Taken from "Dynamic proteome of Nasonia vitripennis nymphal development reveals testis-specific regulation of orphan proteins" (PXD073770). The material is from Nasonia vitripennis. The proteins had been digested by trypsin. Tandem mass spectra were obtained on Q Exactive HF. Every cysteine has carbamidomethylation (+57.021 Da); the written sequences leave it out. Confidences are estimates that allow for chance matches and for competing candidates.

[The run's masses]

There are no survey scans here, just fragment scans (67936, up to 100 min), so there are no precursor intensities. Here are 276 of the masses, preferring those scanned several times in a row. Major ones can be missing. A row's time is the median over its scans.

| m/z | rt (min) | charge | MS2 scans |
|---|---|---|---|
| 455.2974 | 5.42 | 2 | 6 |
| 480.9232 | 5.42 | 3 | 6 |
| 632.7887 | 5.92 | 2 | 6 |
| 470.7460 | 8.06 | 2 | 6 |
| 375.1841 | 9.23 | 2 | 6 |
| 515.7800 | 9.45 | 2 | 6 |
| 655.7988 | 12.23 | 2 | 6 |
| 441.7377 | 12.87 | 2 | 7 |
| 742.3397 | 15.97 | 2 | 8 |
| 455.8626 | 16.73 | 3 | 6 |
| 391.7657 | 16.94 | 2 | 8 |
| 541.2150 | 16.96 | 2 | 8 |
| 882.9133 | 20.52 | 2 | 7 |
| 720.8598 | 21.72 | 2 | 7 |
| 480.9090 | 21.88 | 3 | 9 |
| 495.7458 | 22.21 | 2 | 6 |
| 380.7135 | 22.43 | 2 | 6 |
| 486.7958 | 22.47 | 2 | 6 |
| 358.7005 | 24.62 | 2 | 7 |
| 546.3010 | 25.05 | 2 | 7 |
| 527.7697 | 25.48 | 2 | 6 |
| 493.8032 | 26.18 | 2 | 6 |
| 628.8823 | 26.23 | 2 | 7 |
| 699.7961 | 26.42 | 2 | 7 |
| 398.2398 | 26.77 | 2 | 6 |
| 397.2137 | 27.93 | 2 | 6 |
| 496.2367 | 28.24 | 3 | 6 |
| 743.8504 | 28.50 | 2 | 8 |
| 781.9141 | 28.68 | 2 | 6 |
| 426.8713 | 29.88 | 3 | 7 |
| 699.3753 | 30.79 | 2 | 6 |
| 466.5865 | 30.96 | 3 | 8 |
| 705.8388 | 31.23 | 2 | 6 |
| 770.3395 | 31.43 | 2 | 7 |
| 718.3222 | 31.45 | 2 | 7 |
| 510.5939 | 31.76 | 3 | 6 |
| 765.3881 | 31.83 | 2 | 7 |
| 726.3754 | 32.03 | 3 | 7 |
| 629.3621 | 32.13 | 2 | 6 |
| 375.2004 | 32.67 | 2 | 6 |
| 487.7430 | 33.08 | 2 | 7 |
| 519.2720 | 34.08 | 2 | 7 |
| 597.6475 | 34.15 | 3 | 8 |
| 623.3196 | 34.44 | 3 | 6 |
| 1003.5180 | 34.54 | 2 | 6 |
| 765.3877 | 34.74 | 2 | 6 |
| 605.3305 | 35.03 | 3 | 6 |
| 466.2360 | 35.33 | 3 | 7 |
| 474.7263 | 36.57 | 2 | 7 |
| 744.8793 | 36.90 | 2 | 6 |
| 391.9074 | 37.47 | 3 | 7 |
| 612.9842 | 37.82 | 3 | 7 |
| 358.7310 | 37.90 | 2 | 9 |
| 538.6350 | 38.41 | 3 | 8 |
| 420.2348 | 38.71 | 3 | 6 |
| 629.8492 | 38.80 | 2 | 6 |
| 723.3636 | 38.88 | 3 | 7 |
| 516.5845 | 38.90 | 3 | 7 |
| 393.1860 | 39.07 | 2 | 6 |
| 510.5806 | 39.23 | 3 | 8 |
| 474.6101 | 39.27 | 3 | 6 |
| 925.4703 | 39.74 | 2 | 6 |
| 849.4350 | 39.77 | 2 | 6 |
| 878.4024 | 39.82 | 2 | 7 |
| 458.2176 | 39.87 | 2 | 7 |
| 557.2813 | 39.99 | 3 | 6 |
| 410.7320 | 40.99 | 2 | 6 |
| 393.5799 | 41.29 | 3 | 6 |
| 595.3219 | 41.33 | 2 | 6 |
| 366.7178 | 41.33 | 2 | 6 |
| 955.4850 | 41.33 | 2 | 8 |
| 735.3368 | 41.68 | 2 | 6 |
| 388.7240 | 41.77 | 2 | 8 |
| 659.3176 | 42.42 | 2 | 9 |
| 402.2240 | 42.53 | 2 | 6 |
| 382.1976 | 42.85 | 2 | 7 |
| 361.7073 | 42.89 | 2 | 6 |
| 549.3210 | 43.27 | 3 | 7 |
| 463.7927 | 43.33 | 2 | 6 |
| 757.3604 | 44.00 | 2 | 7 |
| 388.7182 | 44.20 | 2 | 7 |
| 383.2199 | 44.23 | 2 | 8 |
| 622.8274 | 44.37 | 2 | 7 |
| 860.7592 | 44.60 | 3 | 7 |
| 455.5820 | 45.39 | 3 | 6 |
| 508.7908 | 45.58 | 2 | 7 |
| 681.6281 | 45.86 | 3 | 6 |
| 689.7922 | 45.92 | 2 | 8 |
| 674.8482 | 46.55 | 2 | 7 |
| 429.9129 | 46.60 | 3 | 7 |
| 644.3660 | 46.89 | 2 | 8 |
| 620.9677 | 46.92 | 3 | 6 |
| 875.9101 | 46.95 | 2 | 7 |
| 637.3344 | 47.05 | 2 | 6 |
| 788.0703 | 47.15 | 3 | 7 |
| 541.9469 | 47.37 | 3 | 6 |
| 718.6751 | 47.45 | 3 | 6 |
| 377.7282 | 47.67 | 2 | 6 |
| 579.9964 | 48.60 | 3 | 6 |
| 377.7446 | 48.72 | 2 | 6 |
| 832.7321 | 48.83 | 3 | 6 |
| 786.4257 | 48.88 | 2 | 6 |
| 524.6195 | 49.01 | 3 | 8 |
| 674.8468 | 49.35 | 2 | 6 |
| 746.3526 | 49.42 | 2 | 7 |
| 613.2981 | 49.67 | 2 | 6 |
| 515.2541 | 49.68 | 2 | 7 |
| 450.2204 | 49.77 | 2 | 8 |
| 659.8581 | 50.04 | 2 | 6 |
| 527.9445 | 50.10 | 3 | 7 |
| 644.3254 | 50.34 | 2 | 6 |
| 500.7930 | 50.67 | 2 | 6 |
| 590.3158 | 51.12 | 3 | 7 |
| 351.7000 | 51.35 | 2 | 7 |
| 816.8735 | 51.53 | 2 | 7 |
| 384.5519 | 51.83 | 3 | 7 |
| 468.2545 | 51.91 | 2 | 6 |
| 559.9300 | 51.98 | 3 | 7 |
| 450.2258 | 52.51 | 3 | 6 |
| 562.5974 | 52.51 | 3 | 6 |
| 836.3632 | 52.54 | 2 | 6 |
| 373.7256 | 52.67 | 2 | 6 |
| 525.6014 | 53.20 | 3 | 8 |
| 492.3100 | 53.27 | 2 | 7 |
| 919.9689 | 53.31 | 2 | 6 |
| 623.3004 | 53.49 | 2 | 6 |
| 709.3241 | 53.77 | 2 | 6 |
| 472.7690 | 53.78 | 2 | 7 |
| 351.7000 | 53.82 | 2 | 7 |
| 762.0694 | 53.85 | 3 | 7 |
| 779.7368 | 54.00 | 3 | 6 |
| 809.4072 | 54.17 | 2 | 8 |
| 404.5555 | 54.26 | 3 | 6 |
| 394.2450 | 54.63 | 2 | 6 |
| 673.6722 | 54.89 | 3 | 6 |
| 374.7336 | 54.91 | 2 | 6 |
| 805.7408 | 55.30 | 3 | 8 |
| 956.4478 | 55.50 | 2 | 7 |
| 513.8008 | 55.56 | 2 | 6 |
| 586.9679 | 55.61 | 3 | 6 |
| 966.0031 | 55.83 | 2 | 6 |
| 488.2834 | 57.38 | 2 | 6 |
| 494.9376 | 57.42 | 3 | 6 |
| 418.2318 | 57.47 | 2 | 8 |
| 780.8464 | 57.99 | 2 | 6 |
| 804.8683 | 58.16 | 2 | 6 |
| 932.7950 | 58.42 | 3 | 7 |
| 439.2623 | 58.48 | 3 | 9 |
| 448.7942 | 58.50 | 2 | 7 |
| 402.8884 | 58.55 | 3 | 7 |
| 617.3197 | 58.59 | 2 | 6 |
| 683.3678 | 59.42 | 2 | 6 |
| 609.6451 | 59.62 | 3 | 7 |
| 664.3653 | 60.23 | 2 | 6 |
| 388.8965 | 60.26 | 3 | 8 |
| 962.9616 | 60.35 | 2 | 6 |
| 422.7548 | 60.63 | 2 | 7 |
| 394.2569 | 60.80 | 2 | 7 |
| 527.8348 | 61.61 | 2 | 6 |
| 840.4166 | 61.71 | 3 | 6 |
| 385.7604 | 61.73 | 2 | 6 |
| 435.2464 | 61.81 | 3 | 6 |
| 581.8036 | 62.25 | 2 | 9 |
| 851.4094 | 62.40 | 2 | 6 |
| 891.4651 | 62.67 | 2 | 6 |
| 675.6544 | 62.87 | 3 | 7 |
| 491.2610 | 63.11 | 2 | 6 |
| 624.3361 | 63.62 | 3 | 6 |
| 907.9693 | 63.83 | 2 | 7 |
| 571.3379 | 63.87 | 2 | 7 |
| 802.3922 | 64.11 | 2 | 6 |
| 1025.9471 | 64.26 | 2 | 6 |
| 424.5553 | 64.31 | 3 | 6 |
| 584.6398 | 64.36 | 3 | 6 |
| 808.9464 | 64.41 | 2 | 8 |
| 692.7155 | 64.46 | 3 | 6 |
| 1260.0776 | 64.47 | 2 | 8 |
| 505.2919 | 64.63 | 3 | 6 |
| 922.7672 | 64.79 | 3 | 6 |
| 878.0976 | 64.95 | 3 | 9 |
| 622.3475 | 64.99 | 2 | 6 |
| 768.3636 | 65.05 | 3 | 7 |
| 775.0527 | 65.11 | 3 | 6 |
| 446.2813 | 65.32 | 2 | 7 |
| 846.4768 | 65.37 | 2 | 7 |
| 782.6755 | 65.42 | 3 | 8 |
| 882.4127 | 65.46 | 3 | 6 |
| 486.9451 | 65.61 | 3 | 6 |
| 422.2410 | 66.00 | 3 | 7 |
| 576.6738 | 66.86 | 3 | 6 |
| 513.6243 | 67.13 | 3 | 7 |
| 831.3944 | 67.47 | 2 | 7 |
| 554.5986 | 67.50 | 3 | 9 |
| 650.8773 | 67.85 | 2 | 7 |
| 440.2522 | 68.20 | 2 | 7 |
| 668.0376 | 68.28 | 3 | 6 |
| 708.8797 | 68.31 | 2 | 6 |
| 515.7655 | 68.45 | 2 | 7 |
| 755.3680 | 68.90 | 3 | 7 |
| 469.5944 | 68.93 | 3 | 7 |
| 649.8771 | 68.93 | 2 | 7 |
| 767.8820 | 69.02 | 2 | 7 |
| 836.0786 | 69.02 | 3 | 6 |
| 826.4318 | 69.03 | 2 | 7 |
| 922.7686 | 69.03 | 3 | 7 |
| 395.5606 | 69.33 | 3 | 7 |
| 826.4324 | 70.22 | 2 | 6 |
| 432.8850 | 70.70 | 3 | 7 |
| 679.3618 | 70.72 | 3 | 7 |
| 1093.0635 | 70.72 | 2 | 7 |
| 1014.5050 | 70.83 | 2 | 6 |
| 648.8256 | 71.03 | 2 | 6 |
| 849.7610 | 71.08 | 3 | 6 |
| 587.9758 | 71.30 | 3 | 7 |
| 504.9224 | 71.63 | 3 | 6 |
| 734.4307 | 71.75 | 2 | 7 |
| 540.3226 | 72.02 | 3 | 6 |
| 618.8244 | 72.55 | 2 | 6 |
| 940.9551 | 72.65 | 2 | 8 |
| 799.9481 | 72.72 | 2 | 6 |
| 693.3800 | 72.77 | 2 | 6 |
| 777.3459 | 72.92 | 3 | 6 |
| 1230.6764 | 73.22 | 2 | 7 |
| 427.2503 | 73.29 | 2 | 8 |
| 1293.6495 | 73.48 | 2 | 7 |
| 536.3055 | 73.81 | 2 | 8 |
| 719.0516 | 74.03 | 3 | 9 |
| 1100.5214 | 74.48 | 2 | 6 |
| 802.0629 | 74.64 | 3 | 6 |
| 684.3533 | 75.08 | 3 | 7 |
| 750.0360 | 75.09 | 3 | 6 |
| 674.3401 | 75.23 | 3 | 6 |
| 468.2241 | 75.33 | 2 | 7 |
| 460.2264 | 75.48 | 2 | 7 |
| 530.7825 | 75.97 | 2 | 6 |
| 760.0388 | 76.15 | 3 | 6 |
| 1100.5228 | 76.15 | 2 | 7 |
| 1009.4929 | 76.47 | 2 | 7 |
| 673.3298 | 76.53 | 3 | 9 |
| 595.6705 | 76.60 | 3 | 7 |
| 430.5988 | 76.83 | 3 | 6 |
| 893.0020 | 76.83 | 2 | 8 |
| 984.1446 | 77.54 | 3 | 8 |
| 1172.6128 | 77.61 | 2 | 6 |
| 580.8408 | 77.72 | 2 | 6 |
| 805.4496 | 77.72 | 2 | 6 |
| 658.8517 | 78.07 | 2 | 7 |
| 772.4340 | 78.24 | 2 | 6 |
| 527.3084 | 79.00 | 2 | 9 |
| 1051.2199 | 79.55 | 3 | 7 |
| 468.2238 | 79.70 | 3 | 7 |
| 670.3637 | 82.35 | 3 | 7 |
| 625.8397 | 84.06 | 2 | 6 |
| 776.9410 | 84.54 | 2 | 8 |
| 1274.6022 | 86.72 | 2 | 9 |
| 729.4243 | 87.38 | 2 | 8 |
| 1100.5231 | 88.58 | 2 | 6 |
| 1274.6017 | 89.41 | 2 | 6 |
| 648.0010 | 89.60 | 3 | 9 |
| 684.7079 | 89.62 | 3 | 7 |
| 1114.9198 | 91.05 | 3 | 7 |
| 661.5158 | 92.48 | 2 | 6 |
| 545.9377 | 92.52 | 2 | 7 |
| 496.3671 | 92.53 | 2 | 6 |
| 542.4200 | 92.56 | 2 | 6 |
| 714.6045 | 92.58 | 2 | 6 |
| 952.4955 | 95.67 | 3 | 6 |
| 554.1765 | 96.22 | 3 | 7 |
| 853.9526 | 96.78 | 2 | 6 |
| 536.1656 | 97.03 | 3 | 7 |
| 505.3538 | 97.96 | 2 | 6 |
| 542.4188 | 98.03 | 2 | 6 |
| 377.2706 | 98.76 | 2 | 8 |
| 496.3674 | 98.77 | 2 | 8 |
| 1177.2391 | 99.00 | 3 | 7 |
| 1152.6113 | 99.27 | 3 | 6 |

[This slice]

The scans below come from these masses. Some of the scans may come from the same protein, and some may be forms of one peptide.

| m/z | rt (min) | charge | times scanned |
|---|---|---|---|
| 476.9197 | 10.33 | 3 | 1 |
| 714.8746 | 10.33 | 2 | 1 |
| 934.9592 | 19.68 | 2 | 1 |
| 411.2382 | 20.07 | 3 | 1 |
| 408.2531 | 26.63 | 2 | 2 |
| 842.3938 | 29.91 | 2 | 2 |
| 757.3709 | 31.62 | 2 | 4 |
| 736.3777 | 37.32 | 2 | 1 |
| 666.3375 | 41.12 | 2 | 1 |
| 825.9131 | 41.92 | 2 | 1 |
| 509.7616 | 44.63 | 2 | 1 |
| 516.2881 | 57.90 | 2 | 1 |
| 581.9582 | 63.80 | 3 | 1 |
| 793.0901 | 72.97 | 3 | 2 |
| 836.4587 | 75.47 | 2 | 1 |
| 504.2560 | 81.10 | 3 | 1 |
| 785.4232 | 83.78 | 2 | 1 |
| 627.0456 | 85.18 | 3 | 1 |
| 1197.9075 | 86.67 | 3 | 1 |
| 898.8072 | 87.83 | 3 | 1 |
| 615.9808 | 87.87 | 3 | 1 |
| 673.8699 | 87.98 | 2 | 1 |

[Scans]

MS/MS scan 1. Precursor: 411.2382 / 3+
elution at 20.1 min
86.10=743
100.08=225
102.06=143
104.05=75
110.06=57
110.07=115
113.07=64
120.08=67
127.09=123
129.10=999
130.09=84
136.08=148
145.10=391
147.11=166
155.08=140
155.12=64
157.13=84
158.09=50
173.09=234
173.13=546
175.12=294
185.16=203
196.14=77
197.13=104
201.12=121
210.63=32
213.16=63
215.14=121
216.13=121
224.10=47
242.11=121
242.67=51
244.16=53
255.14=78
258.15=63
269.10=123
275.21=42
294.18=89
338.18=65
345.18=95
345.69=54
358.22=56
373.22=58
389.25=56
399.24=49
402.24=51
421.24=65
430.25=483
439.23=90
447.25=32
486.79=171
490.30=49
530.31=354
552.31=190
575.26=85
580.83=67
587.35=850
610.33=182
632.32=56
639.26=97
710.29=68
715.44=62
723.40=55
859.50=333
Putative IDs:
1. ATSIGSKPTTLR [99%]
What each peak is: {"587.35": "y5", "86.10": "imm L/I", "173.13": "SI-CO internal", "430.25": "y8^2", "145.10": "a2", "530.31": "y10^2", "859.50": "y8", "175.12": "y1", "173.09": "b2", "486.79": "y9^2", "155.08": "b2-H2O", "216.13": "SK internal", "201.12": "SI internal", "215.14": "TL internal", "242.11": "b3-H2O", "197.13": "TL-H2O internal", "294.18": "y5^2", "580.83": "y11^2", "258.15": "SIG internal", "715.44": "y6", "358.22": "y6^2", "389.25": "y3", "158.09": "y1-NH3", "490.30": "y4"}

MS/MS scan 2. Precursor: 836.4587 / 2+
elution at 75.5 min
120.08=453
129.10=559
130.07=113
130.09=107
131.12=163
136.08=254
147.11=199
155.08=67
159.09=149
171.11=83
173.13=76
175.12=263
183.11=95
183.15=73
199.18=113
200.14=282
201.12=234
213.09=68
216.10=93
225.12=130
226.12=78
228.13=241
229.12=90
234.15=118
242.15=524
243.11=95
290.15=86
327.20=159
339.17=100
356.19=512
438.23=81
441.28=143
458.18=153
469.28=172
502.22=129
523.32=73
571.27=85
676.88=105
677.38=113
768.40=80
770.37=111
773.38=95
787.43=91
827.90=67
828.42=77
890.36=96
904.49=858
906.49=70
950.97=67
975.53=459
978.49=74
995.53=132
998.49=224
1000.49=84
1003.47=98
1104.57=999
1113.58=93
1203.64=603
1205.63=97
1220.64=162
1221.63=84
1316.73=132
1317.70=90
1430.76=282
Putative IDs:
1. LQNLVEAPSMISITR [99%]
What each peak is: {"1104.57": "y10", "904.49": "y8", "1203.64": "y11", "242.15": "b2", "356.19": "b3", "975.53": "y9", "1430.76": "y13", "200.14": "NL-CO internal", "175.12": "y1", "228.13": "NL internal", "201.12": "IS internal", "469.28": "b4", "327.20": "NLV internal", "441.28": "a4", "1316.73": "y12", "225.12": "b2-NH3", "339.17": "b3-NH3", "183.11": "IS-H2O internal", "243.11": "QN internal", "229.12": "VE internal", "173.13": "IS-CO internal"}

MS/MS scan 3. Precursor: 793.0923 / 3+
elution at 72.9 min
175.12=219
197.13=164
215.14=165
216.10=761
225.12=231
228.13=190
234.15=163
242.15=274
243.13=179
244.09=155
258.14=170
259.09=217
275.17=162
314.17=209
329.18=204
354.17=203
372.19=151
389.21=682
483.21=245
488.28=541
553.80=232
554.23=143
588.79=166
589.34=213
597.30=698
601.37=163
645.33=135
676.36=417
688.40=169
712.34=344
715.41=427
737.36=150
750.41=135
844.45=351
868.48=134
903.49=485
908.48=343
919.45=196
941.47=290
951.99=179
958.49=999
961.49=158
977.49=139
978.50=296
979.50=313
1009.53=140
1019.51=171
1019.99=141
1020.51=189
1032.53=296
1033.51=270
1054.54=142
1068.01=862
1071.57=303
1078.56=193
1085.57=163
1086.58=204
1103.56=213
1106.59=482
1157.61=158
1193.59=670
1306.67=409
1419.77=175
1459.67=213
Putative IDs:
1. TNIQNLHSAVDLLNENIVNQK [90%]
What each peak is: {"958.49": "y8", "216.10": "b2", "597.30": "b11^2", "389.21": "y3", "1193.59": "b11", "488.28": "y4", "715.41": "y6", "1306.67": "b12", "844.45": "y7", "979.50": "b9", "1071.57": "y9", "941.47": "y8-NH3", "242.15": "IQ internal", "329.18": "b3", "1078.56": "b10", "228.13": "NI internal", "1419.77": "b13", "258.14": "y2-NH3", "588.79": "b11-NH3^2", "601.37": "y5", "275.17": "y2", "961.49": "b9-H2O", "244.09": "NE internal", "372.19": "y3-NH3", "1054.54": "y9-NH3", "645.33": "b12-NH3^2"}

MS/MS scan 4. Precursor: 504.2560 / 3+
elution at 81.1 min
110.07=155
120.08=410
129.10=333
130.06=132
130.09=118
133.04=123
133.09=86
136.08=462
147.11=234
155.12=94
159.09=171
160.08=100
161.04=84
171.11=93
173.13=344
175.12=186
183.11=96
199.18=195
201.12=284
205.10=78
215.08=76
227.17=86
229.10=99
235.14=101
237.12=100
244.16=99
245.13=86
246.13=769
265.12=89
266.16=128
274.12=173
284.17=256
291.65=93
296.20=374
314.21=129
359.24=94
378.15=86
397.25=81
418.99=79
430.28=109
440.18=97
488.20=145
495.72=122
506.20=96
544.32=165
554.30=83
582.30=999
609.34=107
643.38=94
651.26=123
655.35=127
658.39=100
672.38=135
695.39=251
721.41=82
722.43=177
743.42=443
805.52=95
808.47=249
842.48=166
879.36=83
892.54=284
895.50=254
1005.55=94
Putative IDs:
1. CIMTYVAQFLHK [99%]
What each peak is: {"246.13": "a2", "136.08": "imm Y", "743.42": "y6", "120.08": "imm F", "129.10": "y1-H2O", "284.17": "y2", "147.11": "y1", "274.12": "b2", "842.48": "y7", "544.32": "y4", "110.07": "imm H", "488.20": "b4-H2O", "672.38": "y5", "266.16": "y2-H2O", "655.35": "y5-NH3", "133.04": "a1", "651.26": "b5-H2O", "130.09": "y1-NH3", "506.20": "b4", "1005.55": "y8", "397.25": "y3"}

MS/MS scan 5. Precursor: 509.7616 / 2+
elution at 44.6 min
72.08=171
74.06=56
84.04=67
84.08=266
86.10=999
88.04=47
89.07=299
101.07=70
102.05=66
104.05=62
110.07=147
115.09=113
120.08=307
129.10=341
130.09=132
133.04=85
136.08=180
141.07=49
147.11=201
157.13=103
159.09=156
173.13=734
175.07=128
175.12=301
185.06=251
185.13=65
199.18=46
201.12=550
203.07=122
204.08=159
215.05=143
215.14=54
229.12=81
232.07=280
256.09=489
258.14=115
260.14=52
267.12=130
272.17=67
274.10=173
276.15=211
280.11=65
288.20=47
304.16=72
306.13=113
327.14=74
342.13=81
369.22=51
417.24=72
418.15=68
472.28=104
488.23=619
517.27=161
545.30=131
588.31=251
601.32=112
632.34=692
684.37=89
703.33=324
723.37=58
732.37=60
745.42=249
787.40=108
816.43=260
Putative IDs:
1. DSALSQLER [99%]
What each peak is: {"86.10": "imm L/I", "632.34": "y5", "256.09": "b3-H2O", "175.12": "y1", "185.06": "b2-H2O", "745.42": "y6", "274.10": "b3", "545.30": "y4", "175.07": "a2", "203.07": "b2", "304.16": "y2", "417.24": "y3", "101.07": "imm Q", "84.04": "imm E-H2O", "102.05": "imm E", "88.04": "a1"}
Probable second peptide in the scan: ACWIPDEK/2 at m/z 509.74, with y1 147.11, b2 232.07, y2 276.15, b3 418.15, y4 488.23, y5 601.32, y6 787.40

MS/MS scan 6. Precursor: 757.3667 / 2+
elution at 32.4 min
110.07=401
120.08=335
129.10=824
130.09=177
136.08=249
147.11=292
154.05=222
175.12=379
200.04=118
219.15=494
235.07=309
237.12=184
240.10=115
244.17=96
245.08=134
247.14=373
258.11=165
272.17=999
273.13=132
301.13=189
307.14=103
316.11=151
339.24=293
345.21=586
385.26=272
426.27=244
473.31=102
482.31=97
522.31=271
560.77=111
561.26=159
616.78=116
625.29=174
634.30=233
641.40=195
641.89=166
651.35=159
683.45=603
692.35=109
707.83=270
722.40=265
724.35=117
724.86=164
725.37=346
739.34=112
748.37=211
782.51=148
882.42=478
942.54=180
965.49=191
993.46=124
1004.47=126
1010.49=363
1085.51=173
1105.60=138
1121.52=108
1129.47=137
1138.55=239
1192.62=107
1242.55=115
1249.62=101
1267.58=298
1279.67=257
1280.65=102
Putative IDs:
1. VFEQQCAEHLPR [99%]
What each peak is: {"272.17": "y2", "219.15": "a2", "882.42": "y7", "110.07": "imm H", "175.12": "y1", "247.14": "b2", "1010.49": "y8", "120.08": "imm F", "1267.58": "y10", "385.26": "y3", "522.31": "y4", "707.83": "y11^2", "722.40": "y6", "1138.55": "y9", "634.30": "y10^2", "748.37": "parent-H2O^2", "625.29": "y10-H2O^2", "258.11": "EQ internal", "651.35": "y5", "561.26": "y9-NH3^2", "1129.47": "b9", "993.46": "y8-NH3", "1242.55": "b10", "240.10": "EQ-H2O internal", "560.77": "y9-H2O^2", "1121.52": "y9-NH3"}
Probable second peptide in the scan: SM[+15.9949]SSYCVPLKPTK/2 at m/z 757.37, with y1 147.11, b2 235.07, y3 345.21, y4 473.31, y6 683.45, y7 782.51, y8 942.54, y11 1279.67

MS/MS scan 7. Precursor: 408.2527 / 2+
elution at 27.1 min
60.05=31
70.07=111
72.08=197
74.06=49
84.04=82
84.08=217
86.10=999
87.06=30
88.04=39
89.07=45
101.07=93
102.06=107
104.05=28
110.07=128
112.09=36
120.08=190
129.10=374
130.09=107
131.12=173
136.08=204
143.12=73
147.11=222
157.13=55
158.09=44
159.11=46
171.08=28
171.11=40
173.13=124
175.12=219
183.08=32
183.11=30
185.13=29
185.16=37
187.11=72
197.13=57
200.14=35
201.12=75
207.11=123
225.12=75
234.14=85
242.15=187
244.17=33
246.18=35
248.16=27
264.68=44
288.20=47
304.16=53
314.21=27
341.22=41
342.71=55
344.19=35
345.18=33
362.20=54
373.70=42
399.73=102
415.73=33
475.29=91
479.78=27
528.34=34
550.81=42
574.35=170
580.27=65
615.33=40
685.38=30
Putative IDs:
1. LQVLQSK [99%]
What each peak is: {"86.10": "imm L/I", "129.10": "y1-H2O", "147.11": "y1", "84.08": "imm K-NH3", "72.08": "imm V", "242.15": "b2", "574.35": "y5", "130.09": "y1-NH3", "101.07": "imm Q", "475.29": "y4", "234.14": "y2", "84.04": "imm Q-NH3", "225.12": "b2-NH3", "342.71": "y6-H2O^2", "362.20": "y3", "341.22": "b3", "344.19": "y3-H2O", "345.18": "y3-NH3", "60.05": "imm S", "685.38": "y6-NH3"}

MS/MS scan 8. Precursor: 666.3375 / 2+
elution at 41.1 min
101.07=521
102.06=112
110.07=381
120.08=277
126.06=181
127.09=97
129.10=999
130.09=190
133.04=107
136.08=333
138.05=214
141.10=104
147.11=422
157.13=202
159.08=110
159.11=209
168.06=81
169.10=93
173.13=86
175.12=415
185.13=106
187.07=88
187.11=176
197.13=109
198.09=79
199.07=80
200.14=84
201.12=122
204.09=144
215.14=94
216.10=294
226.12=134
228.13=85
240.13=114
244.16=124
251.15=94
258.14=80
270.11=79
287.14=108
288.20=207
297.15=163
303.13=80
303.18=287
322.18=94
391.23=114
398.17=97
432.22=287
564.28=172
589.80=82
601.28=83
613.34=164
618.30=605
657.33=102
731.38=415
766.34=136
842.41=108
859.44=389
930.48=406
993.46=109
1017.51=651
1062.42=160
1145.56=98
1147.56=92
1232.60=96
Putative IDs:
1. VSQSAQLWEQR [99%]
What each peak is: {"1017.51": "y8", "618.30": "y4", "101.07": "imm Q", "731.38": "y5", "175.12": "y1", "930.48": "y7", "859.44": "y6", "432.22": "y3", "303.18": "y2", "159.11": "a2", "187.11": "b2", "564.28": "y9-H2O^2", "297.15": "b3-H2O", "102.06": "imm E", "287.14": "QSA internal", "842.41": "y6-NH3", "657.33": "parent-H2O^2", "1145.56": "y9", "1232.60": "y10", "169.10": "b2-H2O", "303.13": "SQS internal"}

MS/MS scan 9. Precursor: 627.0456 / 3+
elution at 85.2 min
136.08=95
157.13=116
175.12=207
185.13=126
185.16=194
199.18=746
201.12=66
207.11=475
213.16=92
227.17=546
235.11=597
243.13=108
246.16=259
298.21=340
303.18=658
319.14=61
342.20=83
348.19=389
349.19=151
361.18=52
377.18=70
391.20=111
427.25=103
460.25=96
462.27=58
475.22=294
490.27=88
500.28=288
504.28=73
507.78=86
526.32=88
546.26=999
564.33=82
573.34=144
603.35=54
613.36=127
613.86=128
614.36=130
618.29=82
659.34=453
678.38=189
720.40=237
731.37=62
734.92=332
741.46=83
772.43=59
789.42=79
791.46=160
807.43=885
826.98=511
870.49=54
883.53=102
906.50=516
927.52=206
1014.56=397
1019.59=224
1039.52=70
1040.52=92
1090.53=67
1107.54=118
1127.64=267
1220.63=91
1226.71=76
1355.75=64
Putative IDs:
1. LLALLEVLSGEKLPVER [99%]
What each peak is: {"199.18": "a2", "227.17": "b2", "826.98": "y15^2", "1014.56": "y9", "298.21": "b3", "734.92": "y13^2", "500.28": "y4", "1127.64": "y10", "175.12": "y1", "927.52": "y8", "678.38": "y12^2", "791.46": "y14^2", "614.36": "y11^2 M+1", "613.86": "y11^2", "613.36": "y5", "427.25": "ALLE internal", "883.53": "y16^2", "507.78": "y9^2", "741.46": "y6", "342.20": "LEV internal", "564.33": "y10^2", "1226.71": "y11", "1355.75": "y12", "870.49": "y7"}
Probable second peptide in the scan: VGGYILGEFGNLIAGDQR/3 at m/z 626.99, with y2 303.18, b4 377.18, y4 475.22, b5 490.27, y5 546.26, b6 603.35, y6 659.34, y7 772.43, b8 789.42, b11 1107.54, b12 1220.63

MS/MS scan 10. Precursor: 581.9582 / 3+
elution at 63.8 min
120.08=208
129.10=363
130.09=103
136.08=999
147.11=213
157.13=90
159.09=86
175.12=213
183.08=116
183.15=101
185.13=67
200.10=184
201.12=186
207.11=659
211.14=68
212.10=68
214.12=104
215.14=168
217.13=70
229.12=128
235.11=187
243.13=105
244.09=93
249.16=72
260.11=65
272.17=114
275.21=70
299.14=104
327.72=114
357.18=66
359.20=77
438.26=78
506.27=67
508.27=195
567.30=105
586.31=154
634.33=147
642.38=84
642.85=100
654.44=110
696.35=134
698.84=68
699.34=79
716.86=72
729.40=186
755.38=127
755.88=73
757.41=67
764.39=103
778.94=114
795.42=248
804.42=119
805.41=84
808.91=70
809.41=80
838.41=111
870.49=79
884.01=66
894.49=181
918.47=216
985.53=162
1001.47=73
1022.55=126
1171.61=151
Putative IDs:
1. AYLDMQQVVEEYKK [99%]
What each peak is: {"136.08": "imm Y", "207.11": "a2", "129.10": "y1-H2O", "795.42": "y6", "147.11": "y1", "235.11": "b2", "894.49": "y7", "696.35": "y5", "755.38": "y12^2", "1022.55": "y8", "567.30": "y9-NH3^2", "130.09": "y1-NH3", "699.34": "y11^2 M+1", "438.26": "y3", "275.21": "y2", "698.84": "y11^2"}
Probable second peptide in the scan: VNNELWDLDRPLEK/3 at m/z 580.97, with b2 214.12, y6 757.41, y7 870.49, y8 985.53, y9 1171.61

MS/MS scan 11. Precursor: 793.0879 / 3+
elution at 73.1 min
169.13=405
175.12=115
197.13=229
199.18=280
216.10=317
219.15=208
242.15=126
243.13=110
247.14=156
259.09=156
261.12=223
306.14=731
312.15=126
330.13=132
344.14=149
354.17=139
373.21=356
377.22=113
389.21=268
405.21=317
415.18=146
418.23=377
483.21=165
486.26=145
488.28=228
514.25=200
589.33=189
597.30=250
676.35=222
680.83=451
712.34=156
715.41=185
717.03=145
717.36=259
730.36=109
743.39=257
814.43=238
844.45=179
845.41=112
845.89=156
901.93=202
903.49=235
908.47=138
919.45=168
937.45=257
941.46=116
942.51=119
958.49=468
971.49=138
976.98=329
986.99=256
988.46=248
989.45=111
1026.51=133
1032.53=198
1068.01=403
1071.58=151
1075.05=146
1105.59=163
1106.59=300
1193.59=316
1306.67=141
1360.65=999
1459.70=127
The same precursor as scan 3 and at about the same time. Shared peaks include that scan's b11^2, b12, y3, y4, y6, y7, y8 and y9.
Putative IDs:
1. TNIQNLHSAVDLLNENIVNQK [90%]
What each peak is: {"958.49": "y8", "216.10": "b2", "1193.59": "b11", "389.21": "y3", "597.30": "b11^2", "488.28": "y4", "715.41": "y6", "844.45": "y7", "1071.58": "y9", "1306.67": "b12", "312.15": "b3-NH3", "941.46": "y8-NH3"}
Probable second peptide in the scan: SAFVVALDDVPYEFDKAHPEK/3 at m/z 793.06, with b3 306.14, y3 373.21, b4 405.21, y8 971.49, y11 1360.65

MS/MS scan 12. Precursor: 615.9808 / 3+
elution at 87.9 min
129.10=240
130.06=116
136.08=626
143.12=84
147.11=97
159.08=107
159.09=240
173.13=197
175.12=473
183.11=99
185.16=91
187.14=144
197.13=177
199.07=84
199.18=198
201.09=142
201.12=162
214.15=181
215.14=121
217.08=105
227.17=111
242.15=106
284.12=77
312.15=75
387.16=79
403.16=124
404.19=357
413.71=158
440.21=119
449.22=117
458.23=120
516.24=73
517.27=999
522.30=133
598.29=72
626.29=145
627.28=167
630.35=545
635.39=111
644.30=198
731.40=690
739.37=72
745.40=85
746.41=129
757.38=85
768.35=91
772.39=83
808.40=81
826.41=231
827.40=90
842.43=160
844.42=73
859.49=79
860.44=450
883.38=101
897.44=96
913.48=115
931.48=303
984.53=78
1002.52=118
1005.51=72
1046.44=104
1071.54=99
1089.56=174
Putative IDs:
1. QISEWLSAAETLINDR [99%]
What each peak is: {"517.27": "y4", "731.40": "y6", "630.35": "y5", "175.12": "y1", "860.44": "y7", "404.19": "y3", "931.48": "y8", "159.09": "imm W", "826.41": "b7-H2O", "644.30": "b5", "199.18": "LI-CO internal", "173.13": "IS-CO internal", "214.15": "a2", "197.13": "TL-H2O internal", "1089.56": "y10", "627.28": "b5-NH3", "201.12": "IS internal", "842.43": "y7-H2O", "626.29": "b5-H2O", "187.14": "TL-CO internal", "201.09": "AE internal", "403.16": "SEW internal", "215.14": "TL internal", "440.21": "b4-H2O", "1002.52": "y9", "227.17": "LI internal", "159.08": "SA internal", "242.15": "b2", "217.08": "SE internal", "183.11": "IS-H2O internal", "1071.54": "y10-H2O", "897.44": "b8-H2O", "827.40": "b7-NH3", "757.38": "b6", "199.07": "SE-H2O internal", "387.16": "y3-NH3", "312.15": "b3-NH3", "844.42": "b7", "516.24": "ISEW internal", "739.37": "b6-H2O"}

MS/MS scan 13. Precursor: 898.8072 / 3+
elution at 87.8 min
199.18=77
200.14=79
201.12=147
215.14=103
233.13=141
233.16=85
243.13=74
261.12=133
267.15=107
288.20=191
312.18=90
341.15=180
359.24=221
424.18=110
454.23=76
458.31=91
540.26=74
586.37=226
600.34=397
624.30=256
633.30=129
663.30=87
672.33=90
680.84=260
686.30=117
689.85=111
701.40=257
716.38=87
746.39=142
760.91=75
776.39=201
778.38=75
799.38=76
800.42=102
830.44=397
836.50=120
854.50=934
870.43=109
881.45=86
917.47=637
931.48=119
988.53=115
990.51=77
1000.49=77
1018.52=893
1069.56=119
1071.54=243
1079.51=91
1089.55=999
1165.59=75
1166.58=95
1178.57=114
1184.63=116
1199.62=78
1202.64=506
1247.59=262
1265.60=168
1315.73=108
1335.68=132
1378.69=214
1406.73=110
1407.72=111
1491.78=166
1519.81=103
Putative IDs:
1. DKYQQISDTVSLLIATSEDQVALR as its M+1 isotope [99%]
What each peak is: {"1089.55": "y10", "1018.52": "y9", "917.47": "y8", "1202.64": "y11", "830.44": "y7", "1247.59": "b11-H2O", "680.84": "b12-H2O^2", "701.40": "y6", "624.30": "b11-H2O^2", "1071.54": "y10-H2O", "586.37": "y5", "359.24": "y3", "1378.69": "b12", "776.39": "b6", "288.20": "y2", "1265.60": "b11", "1491.78": "b13", "201.12": "IS internal", "746.39": "b13^2", "633.30": "b11^2", "1184.63": "y11-H2O", "1178.57": "b10", "689.85": "b12^2", "1315.73": "y12", "1079.51": "b9", "458.31": "y4", "663.30": "b5", "1000.49": "y9-H2O", "540.26": "b9^2"}

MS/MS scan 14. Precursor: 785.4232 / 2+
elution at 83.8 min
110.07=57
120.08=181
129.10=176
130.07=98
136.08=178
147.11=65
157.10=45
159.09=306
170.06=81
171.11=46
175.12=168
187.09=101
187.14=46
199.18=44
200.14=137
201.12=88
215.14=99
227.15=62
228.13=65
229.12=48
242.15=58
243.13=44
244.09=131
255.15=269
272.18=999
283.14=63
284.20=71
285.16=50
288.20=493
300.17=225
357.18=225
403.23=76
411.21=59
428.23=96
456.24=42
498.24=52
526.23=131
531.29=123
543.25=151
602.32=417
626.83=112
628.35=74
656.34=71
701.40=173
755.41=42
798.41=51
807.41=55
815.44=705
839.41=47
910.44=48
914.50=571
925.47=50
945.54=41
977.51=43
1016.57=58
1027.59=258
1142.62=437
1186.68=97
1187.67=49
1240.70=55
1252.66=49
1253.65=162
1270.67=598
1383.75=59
Putative IDs:
1. WIQDLVNVAQDLR [99%]
What each peak is: {"272.18": "a2", "815.44": "y7", "1270.67": "y11", "914.50": "y8", "288.20": "y2", "1142.62": "y10", "602.32": "y5", "159.09": "imm W", "1027.59": "y9", "300.17": "b2", "357.18": "IQD internal", "701.40": "y6", "175.12": "y1", "1253.65": "y11-NH3", "543.25": "b4", "244.09": "QD internal", "526.23": "b4-NH3", "531.29": "y4", "626.83": "y11-H2O^2", "428.23": "b3", "201.12": "DL-CO internal", "403.23": "y3", "628.35": "a5", "656.34": "b5", "1383.75": "y12", "242.15": "IQ internal", "798.41": "y7-NH3", "285.16": "NVA internal", "1252.66": "y11-H2O", "229.12": "DL internal", "171.11": "VA internal", "456.24": "QDLV internal", "755.41": "b6"}

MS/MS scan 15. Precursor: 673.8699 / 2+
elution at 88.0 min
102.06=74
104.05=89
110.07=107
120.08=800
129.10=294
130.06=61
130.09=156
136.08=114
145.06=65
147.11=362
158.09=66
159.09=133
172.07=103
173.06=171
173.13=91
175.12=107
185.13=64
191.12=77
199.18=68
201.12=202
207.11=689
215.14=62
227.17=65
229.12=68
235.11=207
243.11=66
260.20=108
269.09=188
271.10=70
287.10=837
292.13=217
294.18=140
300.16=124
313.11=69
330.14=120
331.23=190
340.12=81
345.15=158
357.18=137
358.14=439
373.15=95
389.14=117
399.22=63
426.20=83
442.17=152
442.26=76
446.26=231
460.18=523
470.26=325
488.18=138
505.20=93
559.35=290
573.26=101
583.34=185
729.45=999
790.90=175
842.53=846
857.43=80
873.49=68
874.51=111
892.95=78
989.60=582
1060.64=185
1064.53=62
Putative IDs:
1. DGNAFLGIIDAIK [99%]
What each peak is: {"729.45": "y7", "842.53": "y8", "287.10": "b3", "120.08": "imm F", "989.60": "y9", "358.14": "b4", "147.11": "y1", "129.10": "y1-H2O", "559.35": "y5", "446.26": "y4", "201.12": "ID-CO internal", "331.23": "y3", "269.09": "b3-H2O", "1060.64": "y10", "173.06": "b2", "130.09": "y1-NH3", "488.18": "b5-NH3", "300.16": "IDA internal", "330.14": "a4", "260.20": "y2", "172.07": "GN internal", "505.20": "b5", "340.12": "b4-H2O", "199.18": "II-CO internal", "229.12": "ID internal", "243.11": "GNA internal", "227.17": "II internal", "145.06": "a2", "185.13": "AI internal", "399.22": "GIID internal"}

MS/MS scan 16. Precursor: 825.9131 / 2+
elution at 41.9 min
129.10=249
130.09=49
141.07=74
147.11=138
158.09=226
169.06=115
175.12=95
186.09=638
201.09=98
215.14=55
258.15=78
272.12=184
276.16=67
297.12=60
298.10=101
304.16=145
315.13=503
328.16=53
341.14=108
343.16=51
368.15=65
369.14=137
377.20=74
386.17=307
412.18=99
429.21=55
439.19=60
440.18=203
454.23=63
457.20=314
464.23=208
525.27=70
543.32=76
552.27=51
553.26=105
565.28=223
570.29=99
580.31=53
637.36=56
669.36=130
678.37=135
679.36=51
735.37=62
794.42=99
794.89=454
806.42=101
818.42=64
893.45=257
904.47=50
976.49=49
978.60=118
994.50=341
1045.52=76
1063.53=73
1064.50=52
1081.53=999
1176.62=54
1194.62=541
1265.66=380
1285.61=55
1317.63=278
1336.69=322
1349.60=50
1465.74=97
Putative IDs:
1. NAEAALSTSQLTSTEK [99%]
What each peak is: {"1081.53": "y10", "186.09": "b2", "1194.62": "y11", "315.13": "b3", "1265.66": "y12", "994.50": "y9", "1336.69": "y13", "457.20": "b5", "386.17": "b4", "893.45": "y8", "129.10": "y1-H2O", "158.09": "a2", "565.28": "y5", "464.23": "y4", "440.18": "b5-NH3", "272.12": "AEA internal", "147.11": "y1", "369.14": "b4-NH3", "678.37": "y6", "169.06": "b2-NH3", "553.26": "b6-NH3", "806.42": "y7", "298.10": "b3-NH3", "570.29": "b6", "201.09": "AE internal", "1465.74": "y14", "258.15": "y2-H2O", "377.20": "y3", "1063.53": "y10-H2O", "276.16": "y2", "368.15": "b4-H2O", "297.12": "b3-H2O", "439.19": "b5-H2O", "429.21": "a5", "215.14": "LT internal", "1176.62": "y11-H2O", "1064.50": "y10-NH3", "130.09": "y1-NH3", "976.49": "y9-H2O"}

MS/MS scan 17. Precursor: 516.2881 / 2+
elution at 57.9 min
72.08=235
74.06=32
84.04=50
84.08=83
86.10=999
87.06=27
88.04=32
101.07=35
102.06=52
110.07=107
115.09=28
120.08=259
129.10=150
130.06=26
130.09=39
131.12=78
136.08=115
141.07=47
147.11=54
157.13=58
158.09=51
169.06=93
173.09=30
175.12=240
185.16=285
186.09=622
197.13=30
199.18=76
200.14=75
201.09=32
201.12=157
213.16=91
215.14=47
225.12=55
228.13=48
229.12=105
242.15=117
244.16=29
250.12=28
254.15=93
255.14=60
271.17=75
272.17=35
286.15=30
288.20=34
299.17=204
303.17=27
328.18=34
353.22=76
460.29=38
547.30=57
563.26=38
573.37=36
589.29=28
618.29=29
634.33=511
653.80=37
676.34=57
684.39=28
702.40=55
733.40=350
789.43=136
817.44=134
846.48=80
Putative IDs:
1. ANIVSMLQR [99%]
What each peak is: {"86.10": "imm L/I", "186.09": "b2", "634.33": "y5", "733.40": "y6", "185.16": "IV-CO internal", "175.12": "y1", "72.08": "imm V", "299.17": "b3", "242.15": "LQ internal", "169.06": "b2-NH3", "213.16": "IV internal", "846.48": "y7", "200.14": "NI-CO internal", "271.17": "a3", "547.30": "y4", "158.09": "a2", "84.04": "imm Q-NH3", "228.13": "NI internal", "101.07": "imm Q", "286.15": "y2-NH3", "303.17": "y2", "87.06": "imm N"}

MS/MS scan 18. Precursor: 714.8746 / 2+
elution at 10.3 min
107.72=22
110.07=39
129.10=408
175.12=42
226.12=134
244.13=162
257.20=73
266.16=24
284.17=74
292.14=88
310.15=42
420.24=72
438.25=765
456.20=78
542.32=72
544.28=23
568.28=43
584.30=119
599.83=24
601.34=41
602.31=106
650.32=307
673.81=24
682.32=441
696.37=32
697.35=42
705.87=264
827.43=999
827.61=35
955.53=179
Putative IDs:
1. ETDKKPEAQNLR [99%]
What each peak is: {"827.43": "y7", "705.87": "parent-H2O^2", "955.53": "y8", "244.13": "DK internal", "584.30": "b5-H2O", "602.31": "b5", "456.20": "b4-H2O", "257.20": "KK internal", "542.32": "y9^2", "175.12": "y1", "601.34": "y5", "599.83": "y10^2"}

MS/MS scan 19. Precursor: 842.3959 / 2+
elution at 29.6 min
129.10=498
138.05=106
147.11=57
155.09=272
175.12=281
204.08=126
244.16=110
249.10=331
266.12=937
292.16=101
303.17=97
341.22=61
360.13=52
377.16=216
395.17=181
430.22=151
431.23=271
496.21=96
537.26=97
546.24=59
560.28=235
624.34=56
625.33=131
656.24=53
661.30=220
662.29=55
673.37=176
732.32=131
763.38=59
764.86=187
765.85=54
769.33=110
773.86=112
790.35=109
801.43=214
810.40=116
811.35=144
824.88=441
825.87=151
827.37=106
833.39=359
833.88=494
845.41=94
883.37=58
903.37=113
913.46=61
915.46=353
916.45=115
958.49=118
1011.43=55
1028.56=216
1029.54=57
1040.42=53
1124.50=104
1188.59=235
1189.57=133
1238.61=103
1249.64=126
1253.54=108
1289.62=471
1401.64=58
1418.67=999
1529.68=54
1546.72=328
Putative IDs:
1. HQETCLNQLEQQR [99%]
What each peak is: {"1418.67": "y11", "266.12": "b2", "833.88": "parent-NH3^2", "1289.62": "y10", "833.39": "parent-H2O^2", "915.46": "y7", "249.10": "b2-NH3", "1546.72": "y12", "175.12": "y1", "431.23": "y3", "560.28": "y4", "1188.59": "y9", "1028.56": "y8", "377.16": "b3-H2O", "801.43": "y6", "764.86": "y12-H2O^2", "395.17": "b3", "673.37": "y5", "773.86": "y12^2", "769.33": "b6", "1253.54": "b10", "1124.50": "b9", "303.17": "y2", "496.21": "b4", "1401.64": "y11-NH3", "883.37": "b7", "1011.43": "b8", "1529.68": "y12-NH3", "656.24": "b5"}

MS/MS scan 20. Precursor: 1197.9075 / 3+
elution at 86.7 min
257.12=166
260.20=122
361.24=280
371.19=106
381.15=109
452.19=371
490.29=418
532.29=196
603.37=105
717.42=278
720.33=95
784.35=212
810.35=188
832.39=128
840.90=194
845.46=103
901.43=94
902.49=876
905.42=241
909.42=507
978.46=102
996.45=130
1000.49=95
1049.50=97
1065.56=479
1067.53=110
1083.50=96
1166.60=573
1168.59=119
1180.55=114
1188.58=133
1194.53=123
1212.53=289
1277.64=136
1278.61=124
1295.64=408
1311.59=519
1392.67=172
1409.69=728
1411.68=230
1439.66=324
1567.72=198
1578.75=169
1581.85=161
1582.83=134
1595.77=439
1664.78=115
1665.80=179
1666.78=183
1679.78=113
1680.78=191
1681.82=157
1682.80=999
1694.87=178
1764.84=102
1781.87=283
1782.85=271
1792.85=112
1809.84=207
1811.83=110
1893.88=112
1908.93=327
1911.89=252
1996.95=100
Putative IDs:
1. DQHAPNFVSSEVQQLEVSWNETYGQNIETLK as its M+1 isotope [99%]
What each peak is: {"1682.80": "y14", "902.49": "y8", "1409.69": "y12", "1166.60": "y10", "1311.59": "b12", "909.42": "b8", "1065.56": "y9", "1595.77": "y13", "490.29": "y4", "1295.64": "y11", "452.19": "b4", "1439.66": "b13", "1212.53": "b11", "1781.87": "y15", "361.24": "y3", "717.42": "y6", "905.42": "b16^2", "784.35": "b14^2", "1809.84": "b16", "1567.72": "b14", "840.90": "b15^2", "1680.78": "b15", "810.35": "b7", "1392.67": "y12-NH3", "1578.75": "y13-NH3", "257.12": "QQ internal", "1277.64": "y11-H2O", "996.45": "b9", "832.39": "b15-NH3^2", "1278.61": "y11-NH3", "1194.53": "b11-H2O", "260.20": "y2", "1664.78": "y14-H2O", "1893.88": "y16-NH3", "1067.53": "y18-H2O^2", "381.15": "b3", "371.19": "QLE internal", "603.37": "y5", "845.46": "y7", "1764.84": "y15-NH3", "1083.50": "b10", "720.33": "b13^2"}

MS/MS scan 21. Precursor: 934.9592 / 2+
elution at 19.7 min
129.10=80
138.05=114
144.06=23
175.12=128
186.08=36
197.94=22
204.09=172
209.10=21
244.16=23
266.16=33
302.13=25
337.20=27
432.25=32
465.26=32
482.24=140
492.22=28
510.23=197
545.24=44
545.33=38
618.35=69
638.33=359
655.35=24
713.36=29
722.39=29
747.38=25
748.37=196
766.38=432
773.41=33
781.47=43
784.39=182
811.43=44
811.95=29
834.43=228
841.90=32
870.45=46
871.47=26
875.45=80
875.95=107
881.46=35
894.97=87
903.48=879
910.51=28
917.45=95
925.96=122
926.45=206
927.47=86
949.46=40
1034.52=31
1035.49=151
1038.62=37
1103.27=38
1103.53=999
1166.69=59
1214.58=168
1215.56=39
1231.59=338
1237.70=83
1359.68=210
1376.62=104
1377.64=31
Putative IDs:
1. SVDAHKQPGDSEGSSVLR [99%]
What each peak is: {"1103.53": "y11", "766.38": "b7", "638.33": "b6", "1231.59": "y12", "834.43": "y8", "1359.68": "y13", "926.45": "parent-NH3^2", "510.23": "b5", "748.37": "b7-H2O", "784.39": "y15^2", "1214.58": "y12-NH3", "1035.49": "b10", "482.24": "a5", "175.12": "y1", "925.96": "parent-H2O^2", "618.35": "y6", "949.46": "y9", "266.16": "HK internal", "841.90": "y16^2", "465.26": "AHKQ internal", "492.22": "b5-H2O", "337.20": "AHK internal", "302.13": "b3", "209.10": "AH internal"}

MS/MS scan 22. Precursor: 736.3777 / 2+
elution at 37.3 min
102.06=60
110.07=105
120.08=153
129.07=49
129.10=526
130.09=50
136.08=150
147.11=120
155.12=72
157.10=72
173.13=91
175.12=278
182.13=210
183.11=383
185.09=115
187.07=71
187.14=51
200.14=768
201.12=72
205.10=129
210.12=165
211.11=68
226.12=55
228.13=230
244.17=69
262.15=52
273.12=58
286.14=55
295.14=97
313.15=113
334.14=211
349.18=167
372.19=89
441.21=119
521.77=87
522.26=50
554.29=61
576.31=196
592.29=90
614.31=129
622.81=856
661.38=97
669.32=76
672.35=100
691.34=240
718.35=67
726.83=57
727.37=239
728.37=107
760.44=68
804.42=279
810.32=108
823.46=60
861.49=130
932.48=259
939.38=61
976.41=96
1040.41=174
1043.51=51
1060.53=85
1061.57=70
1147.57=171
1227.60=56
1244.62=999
Putative IDs:
1. QVPSQQLDNISSR [99%]
What each peak is: {"1244.62": "y11", "622.81": "y11^2", "200.14": "a2", "183.11": "IS-H2O internal", "804.42": "y7", "175.12": "y1", "932.48": "y8", "691.34": "y6", "727.37": "parent-H2O^2", "228.13": "b2", "576.31": "y5", "1147.57": "y10", "349.18": "y3", "210.12": "b2-H2O", "441.21": "PSQQ internal", "185.09": "PS internal", "313.15": "PSQ internal", "672.35": "y12^2", "295.14": "PSQ-H2O internal", "173.13": "IS-CO internal", "521.77": "y9-H2O^2", "1060.53": "y9", "669.32": "PSQQLD internal", "157.10": "PS-CO internal", "201.12": "IS internal", "211.11": "b2-NH3", "554.29": "PSQQL internal", "1227.60": "y11-NH3", "262.15": "y2", "1043.51": "y9-NH3", "522.26": "b5-H2O"}

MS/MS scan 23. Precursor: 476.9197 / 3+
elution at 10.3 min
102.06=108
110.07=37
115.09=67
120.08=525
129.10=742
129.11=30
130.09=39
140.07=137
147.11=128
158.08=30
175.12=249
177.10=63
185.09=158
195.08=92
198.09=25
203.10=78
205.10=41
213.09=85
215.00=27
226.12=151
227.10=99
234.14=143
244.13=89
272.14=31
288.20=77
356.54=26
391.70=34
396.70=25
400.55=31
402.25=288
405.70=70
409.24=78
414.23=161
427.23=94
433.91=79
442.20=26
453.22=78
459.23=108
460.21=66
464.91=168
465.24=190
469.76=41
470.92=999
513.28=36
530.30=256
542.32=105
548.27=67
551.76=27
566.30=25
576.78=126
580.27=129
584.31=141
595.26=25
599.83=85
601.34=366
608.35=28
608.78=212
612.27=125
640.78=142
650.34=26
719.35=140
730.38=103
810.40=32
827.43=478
Same neutral mass as scan 18, in a different charge state and at about the same time. Shared peaks include that scan's y1, y5, y7, y9^2 and y10^2.
Putative IDs:
1. ETDKKPEAQNLR [99%]
What each peak is: {"470.92": "parent-H2O^3", "827.43": "y7", "601.34": "y5", "402.25": "y3", "530.30": "y4", "175.12": "y1", "414.23": "y7^2", "102.06": "a1", "542.32": "y9^2", "730.38": "y6", "227.10": "PE internal", "427.23": "AQNL internal", "244.13": "DK internal", "213.09": "b2-H2O", "599.83": "y10^2", "433.91": "y11^3", "203.10": "a2", "288.20": "y2", "405.70": "b7-H2O^2", "469.76": "y8-NH3^2", "513.28": "y4-NH3", "810.40": "b7-H2O", "129.11": "imm R"}

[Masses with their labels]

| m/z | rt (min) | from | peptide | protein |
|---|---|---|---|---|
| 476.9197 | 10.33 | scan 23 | ETDKKPEAQNLR | Nesprin-1 (A0A7M7IQN9) |
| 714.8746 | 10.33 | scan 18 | ETDKKPEAQNLR | Nesprin-1 (A0A7M7IQN9) |
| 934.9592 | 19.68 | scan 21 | SVDAHKQPGDSEGSSVLR | Nesprin-1 (A0A7M7IQN9) |
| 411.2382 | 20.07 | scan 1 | ATSIGSKPTTLR | Nesprin-1 (A0A7M7IQN9) |
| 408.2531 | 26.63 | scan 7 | LQVLQSK | Nesprin-1 (A0A7M7IQN9) |
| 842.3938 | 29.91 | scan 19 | HQETCLNQLEQQR | Nesprin-1 (A0A7M7IQN9) |
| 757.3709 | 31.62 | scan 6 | VFEQQCAEHLPR | Nesprin-1 (A0A7M7IQN9) |
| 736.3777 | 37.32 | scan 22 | QVPSQQLDNISSR | Nesprin-1 (A0A7M7IQN9) |
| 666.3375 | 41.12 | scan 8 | VSQSAQLWEQR | Nesprin-1 (A0A7M7IQN9) |
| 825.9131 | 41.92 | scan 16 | NAEAALSTSQLTSTEK | Nesprin-1 (A0A7M7IQN9) |
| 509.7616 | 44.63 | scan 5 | DSALSQLER | Nesprin-1 (A0A7M7IQN9) |
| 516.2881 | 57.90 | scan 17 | ANIVSMLQR | Nesprin-1 (A0A7M7IQN9) |
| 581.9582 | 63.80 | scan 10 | AYLDMQQVVEEYKK | Nesprin-1 (A0A7M7IQN9) |
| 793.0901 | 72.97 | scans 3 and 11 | TNIQNLHSAVDLLNENIVNQK | Nesprin-1 (A0A7M7IQN9) |
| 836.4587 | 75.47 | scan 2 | LQNLVEAPSMISITR | Nesprin-1 (A0A7M7IQN9) |
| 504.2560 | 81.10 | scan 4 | CIMTYVAQFLHK | Nesprin-1 (A0A7M7IQN9) |
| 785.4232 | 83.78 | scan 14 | WIQDLVNVAQDLR | Nesprin-1 (A0A7M7IQN9) |
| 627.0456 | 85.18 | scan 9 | LLALLEVLSGEKLPVER | Nesprin-1 (A0A7M7IQN9) |
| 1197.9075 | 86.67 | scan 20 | DQHAPNFVSSEVQQLEVSWNETYGQNIETLK as its M+1 isotope | Nesprin-1 (A0A7M7IQN9) |
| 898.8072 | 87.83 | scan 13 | DKYQQISDTVSLLIATSEDQVALR as its M+1 isotope | Nesprin-1 (A0A7M7IQN9) |
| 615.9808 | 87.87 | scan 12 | QISEWLSAAETLINDR | Nesprin-1 (A0A7M7IQN9) |
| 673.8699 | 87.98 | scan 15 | DGNAFLGIIDAIK | Nesprin-1 (A0A7M7IQN9) |

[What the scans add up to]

- Scans 1, 2, 3, 4, 5, 6, 7, 8, 9, 10, 11, 12, 13, 14, 15, 16, 17, 18, 19, 20, 21, 22 and 23: 21 peptides of Nesprin-1 (A0A7M7IQN9). These scans cover residues 275-291, 429-441, 490-501, 567-581, 677-689, 760-773, 857-880, 928-943, 1050-1058, 1086-1103, 1112-1122, 1139-1154, 1176-1188, 1485-1506, 1513-1543, 1656-1662, 1729-1761, 1792-1803 and 1814-1825 of its 15739 residues.